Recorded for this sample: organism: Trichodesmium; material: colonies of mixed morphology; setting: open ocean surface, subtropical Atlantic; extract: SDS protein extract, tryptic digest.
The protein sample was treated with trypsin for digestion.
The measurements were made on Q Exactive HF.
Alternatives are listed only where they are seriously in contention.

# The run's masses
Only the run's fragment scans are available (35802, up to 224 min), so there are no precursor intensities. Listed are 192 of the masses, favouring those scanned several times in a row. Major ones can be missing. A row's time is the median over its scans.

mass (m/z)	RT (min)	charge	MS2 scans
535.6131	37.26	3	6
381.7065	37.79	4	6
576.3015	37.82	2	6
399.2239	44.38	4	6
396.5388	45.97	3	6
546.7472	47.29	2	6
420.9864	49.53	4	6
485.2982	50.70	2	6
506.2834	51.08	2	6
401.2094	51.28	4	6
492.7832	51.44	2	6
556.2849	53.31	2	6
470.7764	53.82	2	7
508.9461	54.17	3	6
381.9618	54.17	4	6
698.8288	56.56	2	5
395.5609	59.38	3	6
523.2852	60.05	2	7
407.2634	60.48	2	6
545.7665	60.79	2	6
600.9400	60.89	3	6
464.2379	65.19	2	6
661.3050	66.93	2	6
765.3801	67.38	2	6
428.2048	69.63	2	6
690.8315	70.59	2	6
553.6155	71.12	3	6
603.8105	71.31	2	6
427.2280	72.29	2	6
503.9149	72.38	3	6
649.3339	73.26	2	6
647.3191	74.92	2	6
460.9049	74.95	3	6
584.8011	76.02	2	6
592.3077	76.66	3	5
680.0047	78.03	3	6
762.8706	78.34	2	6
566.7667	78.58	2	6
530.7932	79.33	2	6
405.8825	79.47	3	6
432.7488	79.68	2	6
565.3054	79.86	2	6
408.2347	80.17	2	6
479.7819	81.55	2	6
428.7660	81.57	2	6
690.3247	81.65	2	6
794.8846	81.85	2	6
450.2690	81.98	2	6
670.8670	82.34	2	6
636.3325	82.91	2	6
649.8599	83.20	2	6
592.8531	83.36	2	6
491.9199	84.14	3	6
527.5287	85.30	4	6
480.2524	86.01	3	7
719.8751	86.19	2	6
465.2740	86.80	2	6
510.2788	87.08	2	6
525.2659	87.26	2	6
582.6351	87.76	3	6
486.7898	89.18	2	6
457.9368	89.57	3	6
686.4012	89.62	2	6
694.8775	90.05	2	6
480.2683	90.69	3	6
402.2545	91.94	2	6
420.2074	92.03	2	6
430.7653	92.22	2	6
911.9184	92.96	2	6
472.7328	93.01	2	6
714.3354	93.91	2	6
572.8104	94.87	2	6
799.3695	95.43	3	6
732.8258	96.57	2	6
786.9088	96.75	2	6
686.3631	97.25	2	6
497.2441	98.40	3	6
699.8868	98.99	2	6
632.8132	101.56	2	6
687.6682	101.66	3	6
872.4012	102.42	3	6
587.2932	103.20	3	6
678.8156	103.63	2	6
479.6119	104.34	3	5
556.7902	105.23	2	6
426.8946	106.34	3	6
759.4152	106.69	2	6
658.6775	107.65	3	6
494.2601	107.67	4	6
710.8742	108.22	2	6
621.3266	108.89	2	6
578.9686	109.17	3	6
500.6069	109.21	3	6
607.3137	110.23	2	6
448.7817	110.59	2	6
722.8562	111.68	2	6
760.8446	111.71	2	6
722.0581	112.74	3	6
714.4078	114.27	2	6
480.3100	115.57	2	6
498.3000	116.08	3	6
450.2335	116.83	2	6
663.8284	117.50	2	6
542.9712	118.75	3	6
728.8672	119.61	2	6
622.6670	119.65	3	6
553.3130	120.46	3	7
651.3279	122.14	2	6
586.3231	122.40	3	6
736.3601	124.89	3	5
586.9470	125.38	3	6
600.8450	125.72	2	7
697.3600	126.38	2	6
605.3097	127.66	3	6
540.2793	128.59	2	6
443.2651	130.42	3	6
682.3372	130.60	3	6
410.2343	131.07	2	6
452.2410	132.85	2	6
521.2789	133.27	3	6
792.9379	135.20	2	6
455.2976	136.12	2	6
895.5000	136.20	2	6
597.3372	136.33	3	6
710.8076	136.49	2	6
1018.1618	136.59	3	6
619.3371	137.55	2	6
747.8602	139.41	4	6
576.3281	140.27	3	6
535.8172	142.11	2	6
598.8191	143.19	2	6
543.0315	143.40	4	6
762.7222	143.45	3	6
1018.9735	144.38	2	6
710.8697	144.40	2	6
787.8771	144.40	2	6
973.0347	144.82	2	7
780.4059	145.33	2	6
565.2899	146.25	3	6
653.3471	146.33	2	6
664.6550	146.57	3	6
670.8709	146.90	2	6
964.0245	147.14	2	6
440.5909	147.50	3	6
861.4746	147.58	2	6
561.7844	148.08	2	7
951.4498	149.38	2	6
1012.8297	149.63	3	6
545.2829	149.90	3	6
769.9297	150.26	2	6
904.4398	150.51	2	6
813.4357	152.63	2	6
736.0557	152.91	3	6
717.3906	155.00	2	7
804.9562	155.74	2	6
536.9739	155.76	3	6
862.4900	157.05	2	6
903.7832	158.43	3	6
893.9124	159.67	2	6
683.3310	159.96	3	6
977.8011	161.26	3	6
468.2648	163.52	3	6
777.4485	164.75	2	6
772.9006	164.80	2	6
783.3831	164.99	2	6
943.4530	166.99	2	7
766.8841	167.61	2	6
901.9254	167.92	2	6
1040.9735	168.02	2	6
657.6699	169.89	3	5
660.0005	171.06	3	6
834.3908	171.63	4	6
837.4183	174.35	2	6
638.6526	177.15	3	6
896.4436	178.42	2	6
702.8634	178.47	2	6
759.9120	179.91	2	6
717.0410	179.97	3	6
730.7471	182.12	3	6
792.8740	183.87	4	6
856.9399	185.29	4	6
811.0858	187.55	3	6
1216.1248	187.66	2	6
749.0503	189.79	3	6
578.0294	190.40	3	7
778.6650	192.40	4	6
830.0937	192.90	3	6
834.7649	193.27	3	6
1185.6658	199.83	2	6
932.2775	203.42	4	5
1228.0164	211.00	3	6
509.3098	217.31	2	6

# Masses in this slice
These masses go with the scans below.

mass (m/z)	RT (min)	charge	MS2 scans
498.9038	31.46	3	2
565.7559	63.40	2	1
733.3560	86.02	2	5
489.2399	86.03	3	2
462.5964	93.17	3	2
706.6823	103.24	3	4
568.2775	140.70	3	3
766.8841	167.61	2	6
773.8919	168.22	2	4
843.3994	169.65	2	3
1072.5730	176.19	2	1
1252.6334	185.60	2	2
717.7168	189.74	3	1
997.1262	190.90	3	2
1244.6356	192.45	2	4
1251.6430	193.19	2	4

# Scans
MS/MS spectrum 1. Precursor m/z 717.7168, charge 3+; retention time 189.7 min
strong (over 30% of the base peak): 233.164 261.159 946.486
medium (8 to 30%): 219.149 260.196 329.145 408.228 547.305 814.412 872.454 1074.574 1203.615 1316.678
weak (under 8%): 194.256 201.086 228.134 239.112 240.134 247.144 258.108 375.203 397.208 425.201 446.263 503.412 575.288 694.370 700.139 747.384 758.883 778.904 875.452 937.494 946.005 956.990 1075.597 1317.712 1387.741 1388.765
Fragment annotation: {"y2+ +IK": 260.20, "y4+ +GE": 446.26, "y5+ +T": 547.31, "y7+ +AE": 747.38, "y8+ +Q": 875.45, "y9+ +A": 946.49, "y10+ +K": 1074.57, "y11+ +E": 1203.62, "y13+ +AI": 1387.74, "y13++": 694.37, "y14++ +E": 758.88, "y16++ +VQ": 872.45, "y17++ +F": 946.01, "b2+ +FL": 261.16, "b3+ +F": 408.23, "y15-NH3++": 814.41, "y17-NH3++": 937.49, "a2+": 233.16, "internal EA": 201.09, "internal FV-CO": 219.15, "internal VQ": 228.13, "internal FV": 247.14, "internal QE": 258.11, "internal QEA": 329.15, "internal FVQ": 375.20}
Proposed peptide: FLFVQEAIEKAQAETGEIK
Probability: 0.99
Other possibilities: none in contention

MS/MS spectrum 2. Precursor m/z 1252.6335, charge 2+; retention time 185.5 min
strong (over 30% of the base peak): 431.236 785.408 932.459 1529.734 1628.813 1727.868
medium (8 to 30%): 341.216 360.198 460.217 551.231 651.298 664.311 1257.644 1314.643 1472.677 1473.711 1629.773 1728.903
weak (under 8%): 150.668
Fragment annotation: {"y3+ +GQR": 360.20, "y4+ +A": 431.24, "y8+": 932.46, "y12+": 1314.64, "y15+ +GGT": 1529.73, "y16+ +V": 1628.81, "y17+ +V": 1727.87, "b3+ +LIN": 341.22, "b5+ +YC[Carbamidomethyl]": 664.31, "internal INYC[Carbamidomethyl]": 551.23}
Proposed peptide: LINYC[Carbamidomethyl]LVVGGTGPLDEW[Oxidation]GIAGQR
Probability: 0.35
Other possibilities: none in contention

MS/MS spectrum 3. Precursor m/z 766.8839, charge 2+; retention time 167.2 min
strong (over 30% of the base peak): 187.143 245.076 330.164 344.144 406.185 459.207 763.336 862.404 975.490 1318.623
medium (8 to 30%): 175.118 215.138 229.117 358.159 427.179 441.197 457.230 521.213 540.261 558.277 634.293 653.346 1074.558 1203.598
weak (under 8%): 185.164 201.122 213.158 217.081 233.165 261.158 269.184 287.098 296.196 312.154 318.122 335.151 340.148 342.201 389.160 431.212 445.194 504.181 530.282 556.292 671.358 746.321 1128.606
Fragment annotation: {"y1+ +R": 175.12, "y2+ +C[Carbamidomethyl]": 335.15, "y3+ +A": 406.19, "y4+ +D": 521.21, "y5+ +I": 634.29, "y6+ +E": 763.34, "y7+ +V": 862.40, "y8+ +L": 975.49, "y9+ +V": 1074.56, "y10+ +E": 1203.60, "y11+ +D": 1318.62, "b2+ +TI": 215.14, "b3+ +D": 330.16, "b4+ +E": 459.21, "b5+ +V": 558.28, "b6+ +L": 671.36, "y2-NH3+": 318.12, "y3-NH3+": 389.16, "y4-NH3+": 504.18, "b3-H2O+": 312.15, "b4-H2O+": 441.20, "b5-H2O+": 540.26, "b6-H2O+": 653.35, "a2+": 187.14, "a4+": 431.21, "a5+": 530.28, "internal VL-CO": 185.16, "internal ID-CO": 201.12, "internal VL": 213.16, "internal DE-CO": 217.08, "internal ID": 229.12, "internal DE": 245.08, "internal IDE-H2O": 340.15, "internal EVL": 342.20, "internal DEV": 344.14, "internal IDE": 358.16, "internal IDEV": 457.23}
Proposed peptide: TIDEVLVEIDAC[Carbamidomethyl]R
Probability: 0.99
Other possibilities: none in contention

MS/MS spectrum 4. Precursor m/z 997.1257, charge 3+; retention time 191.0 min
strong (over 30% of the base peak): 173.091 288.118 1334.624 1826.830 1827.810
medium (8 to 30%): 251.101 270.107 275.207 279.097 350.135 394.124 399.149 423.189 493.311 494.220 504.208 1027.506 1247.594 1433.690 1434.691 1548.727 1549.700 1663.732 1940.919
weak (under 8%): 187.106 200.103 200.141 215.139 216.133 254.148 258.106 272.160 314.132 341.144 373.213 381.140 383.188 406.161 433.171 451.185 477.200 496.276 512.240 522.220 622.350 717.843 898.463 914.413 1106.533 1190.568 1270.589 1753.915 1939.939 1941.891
Fragment annotation: {"y2+ +KK": 275.21, "y4+ +FA": 493.31, "y5+ +E": 622.35, "y7+ +FE": 898.46, "y8+ +E": 1027.51, "y9+ +Y": 1190.57, "y10+ +G": 1247.59, "y11+ +S": 1334.62, "y12+ +V": 1433.69, "y13+ +D": 1548.73, "y14+ +D": 1663.73, "b2+ +TA": 173.09, "b3+ +D": 288.12, "b4+ +Y": 451.19, "b5+ +A": 522.22, "b3-H2O+": 270.11, "b4-H2O+": 433.17, "b5-H2O+": 504.21, "a4+": 423.19, "a5+": 494.22, "internal VS": 187.11, "internal AQ": 200.10, "internal AK": 200.14, "internal TL": 215.14, "internal DY-CO": 251.10, "internal GTL-H2O": 254.15, "internal QE": 258.11, "internal GTL": 272.16, "internal DY": 279.10, "internal ADY": 350.14, "internal YDD": 394.12, "internal EFE": 406.16, "internal EEFA": 477.20, "y12+ isotope": 1434.69}
Proposed peptide: TADYAQEGTLIYDDVSGYEFEEFAKK
Probability: 0.99
Other possibilities: none in contention

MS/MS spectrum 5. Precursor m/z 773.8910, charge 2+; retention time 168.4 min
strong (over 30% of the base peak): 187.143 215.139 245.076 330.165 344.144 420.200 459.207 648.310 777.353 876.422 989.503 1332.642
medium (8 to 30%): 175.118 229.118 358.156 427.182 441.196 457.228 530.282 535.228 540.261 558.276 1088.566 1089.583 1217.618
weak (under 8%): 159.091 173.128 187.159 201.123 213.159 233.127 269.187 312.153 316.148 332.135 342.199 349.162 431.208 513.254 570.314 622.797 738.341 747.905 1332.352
Relative to scan 3, this peptide measures about 14.01 Da heavier. Shared peaks include scan 3's b2+, b3+, b4+, b5+ and y1+. Shifted by that mass: scan 3's y2+ to 349.16, y3+ to 420.20, y4+ to 535.23, y5+ to 648.31, y6+ to 777.35.
Fragment annotation: {"y1+ +R": 175.12, "y2+ +C[Propionamide]": 349.16, "y3+ +A": 420.20, "y4+ +D": 535.23, "y5+ +I": 648.31, "y6+ +E": 777.35, "y7+ +V": 876.42, "y8+ +L": 989.50, "y9+ +V": 1088.57, "y10+ +E": 1217.62, "y11+ +D": 1332.64, "b2+ +TI": 215.14, "b3+ +D": 330.17, "b4+ +E": 459.21, "b5+ +V": 558.28, "y2-NH3+": 332.14, "b3-H2O+": 312.15, "b4-H2O+": 441.20, "b5-H2O+": 540.26, "a2+": 187.14, "a5+": 530.28, "internal ID-CO": 201.12, "internal VL": 213.16, "internal ID": 229.12, "internal DE": 245.08, "internal EVL": 342.20, "internal DEV": 344.14, "internal IDEV": 457.23}
Proposed peptide: TIDEVLVEIDAC[Propionamide]R
Probability: 0.90
Other possibilities: none in contention

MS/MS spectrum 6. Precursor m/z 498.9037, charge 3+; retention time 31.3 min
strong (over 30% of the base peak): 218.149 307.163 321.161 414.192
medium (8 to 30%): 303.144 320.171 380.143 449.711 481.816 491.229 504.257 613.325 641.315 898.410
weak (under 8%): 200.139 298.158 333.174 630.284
Fragment annotation: {"y2+ +AK": 218.15, "y3+ +D": 333.17, "b2+ +YR": 320.17, "b4+ +PS": 504.26, "b5+ +H": 641.32, "b5++": 321.16, "b7++ +AD": 414.19, "b8+ +A": 898.41, "b8++": 449.71, "y2-H2O+": 200.14, "b2-NH3+": 303.14, "b9-H2O++": 491.23, "internal TYD": 380.14}
Proposed peptide: YRPSHADATYDAK
Probability: 0.99
Other possibilities: none in contention

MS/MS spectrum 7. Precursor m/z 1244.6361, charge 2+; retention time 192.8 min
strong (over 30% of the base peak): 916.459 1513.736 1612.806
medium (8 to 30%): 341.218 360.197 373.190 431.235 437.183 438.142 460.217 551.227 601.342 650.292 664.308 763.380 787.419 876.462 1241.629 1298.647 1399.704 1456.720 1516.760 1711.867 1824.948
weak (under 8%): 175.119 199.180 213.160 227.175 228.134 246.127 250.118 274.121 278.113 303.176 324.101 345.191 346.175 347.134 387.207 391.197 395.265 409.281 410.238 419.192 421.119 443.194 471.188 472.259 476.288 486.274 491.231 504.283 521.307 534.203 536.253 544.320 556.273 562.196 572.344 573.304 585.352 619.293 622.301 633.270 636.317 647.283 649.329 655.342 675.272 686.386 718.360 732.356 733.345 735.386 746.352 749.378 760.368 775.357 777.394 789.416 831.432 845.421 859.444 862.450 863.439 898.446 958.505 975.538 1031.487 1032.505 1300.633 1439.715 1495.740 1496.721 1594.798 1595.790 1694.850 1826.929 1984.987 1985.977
Fragment annotation: {"y1+ +R": 175.12, "y2+ +Q": 303.18, "y3+ +G": 360.20, "y4+ +A": 431.24, "y5+ +I": 544.32, "y6+ +G": 601.34, "y7+ +W": 787.42, "y8+ +E": 916.46, "y9+ +D": 1031.49, "y11+ +PL": 1241.63, "y12+ +G": 1298.65, "y13+ +T": 1399.70, "y14+ +G": 1456.72, "y15+ +G": 1513.74, "y16+ +V": 1612.81, "y17+ +V": 1711.87, "y18+ +L": 1824.95, "y19+ +C[Carbamidomethyl]": 1984.99, "b2+ +LI": 227.18, "b3+ +N": 341.22, "b4+ +Y": 504.28, "b5+ +C[Carbamidomethyl]": 664.31, "b6+ +L": 777.39, "b7+ +V": 876.46, "b8+ +V": 975.54, "y8-H2O+": 898.45, "y15-H2O+": 1495.74, "y15-NH3+": 1496.72, "y16-H2O+": 1594.80, "y16-NH3+": 1595.79, "y17-NH3+": 1694.85, "b4-H2O+": 486.27, "b5-NH3+": 647.28, "b6-NH3+": 760.37, "b7-NH3+": 859.44, "b8-NH3+": 958.51, "a2+": 199.18, "a4+": 476.29, "a5+": 636.32, "internal LV": 213.16, "internal IN": 228.13, "internal C[Carbamidomethyl]L-CO": 246.13, "internal NY-CO": 250.12, "internal C[Carbamidomethyl]L": 274.12, "internal NY": 278.11, "internal YC[Carbamidomethyl]": 324.10, "internal C[Carbamidomethyl]LV": 373.19, "internal INY": 391.20, "internal YC[Carbamidomethyl]L": 437.18, "internal NYC[Carbamidomethyl]": 438.14, "internal C[Carbamidomethyl]LVV": 472.26, "internal YC[Carbamidomethyl]LV": 536.25, "internal INYC[Carbamidomethyl]": 551.23, "y19+ isotope": 1985.98}
Proposed peptide: LINYC[Carbamidomethyl]LVVGGTGPLDEWGIAGQR
Probability: 0.99
Other possibilities: none in contention

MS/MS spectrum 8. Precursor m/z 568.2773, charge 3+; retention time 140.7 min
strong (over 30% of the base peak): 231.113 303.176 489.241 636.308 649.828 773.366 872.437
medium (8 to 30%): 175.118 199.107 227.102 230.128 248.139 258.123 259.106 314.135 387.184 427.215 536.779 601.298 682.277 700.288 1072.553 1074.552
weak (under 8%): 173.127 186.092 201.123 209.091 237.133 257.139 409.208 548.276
Fragment annotation: {"y1+ +R": 175.12, "y2+ +Q": 303.18, "y4+ +GE": 489.24, "y5+ +F": 636.31, "y6+ +H": 773.37, "y6++": 387.18, "y7+ +V": 872.44, "y9+ +SI": 1072.55, "y9++": 536.78, "y10++ +E": 601.30, "y11++ +P": 649.83, "b2-H2O+": 258.12, "b2-NH3+": 259.11, "b6-H2O+": 700.29, "a2+": 248.14, "internal SI-CO": 173.13, "internal EP-CO": 199.11, "internal SI": 201.12, "internal EP-H2O": 209.09, "internal EP": 227.10, "internal VH": 237.13, "internal PES": 314.14, "internal PESI": 427.22}
Proposed peptide: QFEPESIVHFGEQR
Probability: 0.99
Other possibilities: none in contention

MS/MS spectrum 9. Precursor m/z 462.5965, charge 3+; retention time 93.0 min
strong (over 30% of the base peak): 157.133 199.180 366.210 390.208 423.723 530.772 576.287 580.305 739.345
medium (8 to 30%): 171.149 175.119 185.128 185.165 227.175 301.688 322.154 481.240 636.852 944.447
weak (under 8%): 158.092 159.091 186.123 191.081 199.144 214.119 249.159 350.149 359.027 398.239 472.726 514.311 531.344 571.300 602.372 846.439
Fragment annotation: {"y1+ +R": 175.12, "y5+": 602.37, "y5++": 301.69, "y6++ +E": 366.21, "y7+ +D": 846.44, "y7++": 423.72, "y8++ +D": 481.24, "y9++ +V": 530.77, "y10++ +V": 580.31, "y11++ +L": 636.85, "b2+ +IL": 227.18, "y1-NH3+": 158.09, "y4-NH3+": 514.31, "y8-NH3+": 944.45, "y8-NH3++": 472.73, "y10-H2O++": 571.30, "a2+": 199.18, "internal VV-CO": 171.15, "internal VV": 199.14}
Proposed peptide: ILVVDDEASIRR
Probability: 0.99
Other possibilities: none in contention

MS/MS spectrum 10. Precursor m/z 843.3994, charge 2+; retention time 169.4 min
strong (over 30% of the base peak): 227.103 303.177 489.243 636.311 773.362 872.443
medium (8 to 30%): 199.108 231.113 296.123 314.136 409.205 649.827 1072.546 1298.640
Against scan 8, the neutral mass is about 17.03 Da lighter. Recurring here: scan 8's y2+, y4+, y5+, y6+, y7+, y9+ and y11++.
Fragment annotation: {"y2+ +QR": 303.18, "y4+ +GE": 489.24, "y5+ +F": 636.31, "y6+ +H": 773.36, "y7+ +V": 872.44, "y9+ +SI": 1072.55, "y11+ +PE": 1298.64, "y11++": 649.83, "a2+": 231.11, "internal EP-CO": 199.11, "internal EP": 227.10, "internal PES-H2O": 296.12, "internal PES": 314.14}
Proposed peptide: [Gln->pyro-Glu]-QFEPESIVHFGEQR
Probability: 0.99
Other possibilities: none in contention

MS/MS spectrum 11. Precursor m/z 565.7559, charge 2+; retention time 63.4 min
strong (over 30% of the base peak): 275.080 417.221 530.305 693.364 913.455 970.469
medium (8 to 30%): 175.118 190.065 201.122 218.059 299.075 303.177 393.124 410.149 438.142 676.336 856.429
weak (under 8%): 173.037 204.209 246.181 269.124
Fragment annotation: {"y1+ +R": 175.12, "y2+ +Q": 303.18, "y3+ +N": 417.22, "y4+ +I": 530.31, "y5+ +Y": 693.36, "y6+ +Y": 856.43, "y7+ +G": 913.46, "y8+ +G": 970.47, "b2+ +C[Carbamidomethyl]G": 218.06, "b3+ +G": 275.08, "b4+ +Y": 438.14, "y5-NH3+": 676.34, "a2+": 190.07, "a4+": 410.15}
Proposed peptide: C[Carbamidomethyl]GGYYINQR
Probability: 0.99
Other possibilities: none in contention

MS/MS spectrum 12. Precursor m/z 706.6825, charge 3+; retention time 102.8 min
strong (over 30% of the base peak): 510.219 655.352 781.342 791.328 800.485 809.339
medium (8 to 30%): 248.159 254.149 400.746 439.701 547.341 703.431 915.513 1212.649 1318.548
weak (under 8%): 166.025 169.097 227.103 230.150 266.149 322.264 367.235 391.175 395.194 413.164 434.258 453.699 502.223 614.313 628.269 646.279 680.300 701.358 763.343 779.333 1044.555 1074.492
Fragment annotation: {"y2+ +TK": 248.16, "y4+ +SV": 434.26, "y5+ +L": 547.34, "y7+ +GV": 703.43, "y8+ +P": 800.49, "y8++": 400.75, "y9+ +D": 915.51, "y10+ +E": 1044.56, "y12+ +PA": 1212.65, "y13++ +P": 655.35, "b6+": 646.28, "b7+ +Y": 809.34, "b8++ +P": 453.70, "b9++ +P": 502.22, "b10+ +A": 1074.49, "b12+ +ED": 1318.55, "y2-H2O+": 230.15, "b6-H2O+": 628.27, "b7-H2O+": 791.33, "a7+": 781.34, "internal PA": 169.10, "internal PGV": 254.15, "internal PPA": 266.15, "internal PGVL": 367.24, "internal PPAE": 395.19, "internal PAED": 413.16, "internal PPAED": 510.22}
Proposed peptide: ETGRDSYPPAEDPGVLSVTK
Probability: 0.99
Other possibilities: none in contention

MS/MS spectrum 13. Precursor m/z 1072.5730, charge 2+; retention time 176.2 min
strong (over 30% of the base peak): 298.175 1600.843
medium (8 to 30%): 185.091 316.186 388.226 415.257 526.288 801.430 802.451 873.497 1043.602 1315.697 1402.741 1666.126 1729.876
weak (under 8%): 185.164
Fragment annotation: {"y4+": 388.23, "y8+": 802.45, "y9+ +A": 873.50, "y11+ +GI": 1043.60, "y14+ +GNT": 1315.70, "y15+ +S": 1402.74, "y17+ +PT": 1600.84, "y18+ +E": 1729.88, "b3+ +TTL": 316.19, "b4+ +V": 415.26, "b2-H2O+": 185.09, "b3-H2O+": 298.18, "b5-H2O+": 526.29}
Proposed peptide: TTLVEPTSGNTGIALAMVAAAR
Probability: 0.90
Other possibilities: none in contention

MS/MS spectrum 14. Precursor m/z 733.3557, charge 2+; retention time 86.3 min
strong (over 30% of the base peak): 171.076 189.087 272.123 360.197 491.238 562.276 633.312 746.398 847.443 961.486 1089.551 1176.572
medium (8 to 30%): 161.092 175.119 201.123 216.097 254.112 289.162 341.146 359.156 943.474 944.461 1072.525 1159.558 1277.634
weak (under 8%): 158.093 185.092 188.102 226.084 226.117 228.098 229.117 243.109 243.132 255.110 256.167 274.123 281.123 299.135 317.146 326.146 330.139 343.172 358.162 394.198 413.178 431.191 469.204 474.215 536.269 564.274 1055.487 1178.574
Fragment annotation: {"y1+ +R": 175.12, "y2+ +N": 289.16, "y3+ +A": 360.20, "y4+ +M": 491.24, "y5+ +A": 562.28, "y6+ +A": 633.31, "y7+ +L": 746.40, "y8+ +T": 847.44, "y9+ +N": 961.49, "y10+ +Q": 1089.55, "y11+ +S": 1176.57, "y12+ +T": 1277.63, "b2+ +ST": 189.09, "y1-NH3+": 158.09, "y3-NH3+": 343.17, "y4-NH3+": 474.22, "y9-H2O+": 943.47, "y9-NH3+": 944.46, "y10-NH3+": 1072.53, "y10-H2O++": 536.27, "b2-H2O+": 171.08, "b3-H2O+": 272.12, "b4-H2O+": 359.16, "a2+": 161.09, "internal SQ-CO": 188.10, "internal SQ": 216.10, "internal QN": 243.11, "internal LAA": 256.17, "internal AAM": 274.12, "internal TSQ-H2O": 299.14, "internal TSQ": 317.15, "internal SQN": 330.14, "internal TSQN": 431.19}
Proposed peptide: STTSQNTLAAMANR
Probability: 0.99
Other possibilities: none in contention

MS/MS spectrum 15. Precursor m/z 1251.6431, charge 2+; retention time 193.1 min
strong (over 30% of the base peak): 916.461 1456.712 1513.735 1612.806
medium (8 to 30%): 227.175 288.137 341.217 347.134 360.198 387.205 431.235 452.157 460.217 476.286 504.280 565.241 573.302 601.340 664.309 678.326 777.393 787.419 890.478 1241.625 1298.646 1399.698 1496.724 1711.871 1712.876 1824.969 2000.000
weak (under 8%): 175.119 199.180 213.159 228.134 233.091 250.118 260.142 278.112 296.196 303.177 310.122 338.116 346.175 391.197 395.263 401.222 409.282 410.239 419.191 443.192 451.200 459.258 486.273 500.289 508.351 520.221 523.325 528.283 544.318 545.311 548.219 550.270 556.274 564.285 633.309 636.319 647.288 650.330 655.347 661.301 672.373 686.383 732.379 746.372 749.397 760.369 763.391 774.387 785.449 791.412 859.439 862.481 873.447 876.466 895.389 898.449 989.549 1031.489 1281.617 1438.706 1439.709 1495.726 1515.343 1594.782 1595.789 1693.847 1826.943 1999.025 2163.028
Against scan 7, this peptide measures about 14.01 Da heavier. The peaks in common include scan 7's y11+, y12+, y13+, y14+, y15+, y16+, y17+ and y18+. Moved by the same mass: scan 7's b5+ to 678.33, b6+ to 791.41, b7+ to 890.48, b8+ to 989.55.
Fragment annotation: {"y1+ +R": 175.12, "y2+ +Q": 303.18, "y3+ +G": 360.20, "y4+ +A": 431.24, "y5+ +I": 544.32, "y6+ +G": 601.34, "y7+ +W": 787.42, "y8+ +E": 916.46, "y9+ +D": 1031.49, "y11+ +PL": 1241.63, "y12+ +G": 1298.65, "y13+ +T": 1399.70, "y14+ +G": 1456.71, "y15+ +G": 1513.74, "y16+ +V": 1612.81, "y17+ +V": 1711.87, "y18+ +L": 1824.97, "b2+ +LI": 227.18, "b3+ +N": 341.22, "b4+ +Y": 504.28, "b5+ +C[Propionamide]": 678.33, "b6+ +L": 791.41, "b7+ +V": 890.48, "b8+ +V": 989.55, "y8-H2O+": 898.45, "y12-NH3+": 1281.62, "y14-H2O+": 1438.71, "y15-H2O+": 1495.73, "y16-H2O+": 1594.78, "y16-NH3+": 1595.79, "y17-H2O+": 1693.85, "b4-H2O+": 486.27, "b5-NH3+": 661.30, "b6-NH3+": 774.39, "b7-NH3+": 873.45, "a2+": 199.18, "a4+": 476.29, "a5+": 650.33, "a7+": 862.48, "internal LV": 213.16, "internal IN": 228.13, "internal NY-CO": 250.12, "internal C[Propionamide]L-CO": 260.14, "internal NY": 278.11, "internal C[Propionamide]L": 288.14, "internal YC[Propionamide]-CO": 310.12, "internal YC[Propionamide]": 338.12, "internal C[Propionamide]LV": 387.21, "internal INY": 391.20, "internal YC[Propionamide]L": 451.20, "internal NYC[Propionamide]": 452.16, "internal YC[Propionamide]LV": 550.27, "internal INYC[Propionamide]": 565.24, "y14-H2O+ isotope": 1439.71, "y15-H2O+ isotope": 1496.72, "y17+ isotope": 1712.88}
Proposed peptide: LINYC[Propionamide]LVVGGTGPLDEWGIAGQR
Probability: 0.90
Other possibilities: none in contention

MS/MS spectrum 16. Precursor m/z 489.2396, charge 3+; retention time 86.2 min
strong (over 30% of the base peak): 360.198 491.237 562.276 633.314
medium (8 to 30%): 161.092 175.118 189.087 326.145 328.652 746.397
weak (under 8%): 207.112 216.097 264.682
Same neutral mass as scan 14, at another charge and at about the same time. Shared peaks include scan 14's b2+, y1+, y3+, y4+, y5+, y6+ and y7+.
Fragment annotation: {"y1+ +R": 175.12, "y3+ +AN": 360.20, "y4+ +M": 491.24, "y5+ +A": 562.28, "y6+ +A": 633.31, "y7+ +L": 746.40, "b2+ +ST": 189.09, "a2+": 161.09, "internal SQ": 216.10}
Proposed peptide: STTSQNTLAAMANR
Probability: 0.99
Other possibilities: none in contention

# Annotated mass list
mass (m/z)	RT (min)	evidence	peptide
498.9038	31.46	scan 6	YRPSHADATYDAK
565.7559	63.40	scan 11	C[Carbamidomethyl]GGYYINQR
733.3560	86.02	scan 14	STTSQNTLAAMANR
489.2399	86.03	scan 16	STTSQNTLAAMANR
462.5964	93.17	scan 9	ILVVDDEASIRR
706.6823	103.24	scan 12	ETGRDSYPPAEDPGVLSVTK
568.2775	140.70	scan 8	QFEPESIVHFGEQR
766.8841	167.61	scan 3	TIDEVLVEIDAC[Carbamidomethyl]R
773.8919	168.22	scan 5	TIDEVLVEIDAC[Propionamide]R
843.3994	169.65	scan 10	[Gln->pyro-Glu]-QFEPESIVHFGEQR
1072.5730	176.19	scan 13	TTLVEPTSGNTGIALAMVAAAR
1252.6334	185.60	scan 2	LINYC[Carbamidomethyl]LVVGGTGPLDEW[Oxidation]GIAGQR (only a guess)
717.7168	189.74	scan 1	FLFVQEAIEKAQAETGEIK
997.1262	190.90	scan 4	TADYAQEGTLIYDDVSGYEFEEFAKK
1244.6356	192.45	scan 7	LINYC[Carbamidomethyl]LVVGGTGPLDEWGIAGQR
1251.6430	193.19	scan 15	LINYC[Propionamide]LVVGGTGPLDEWGIAGQR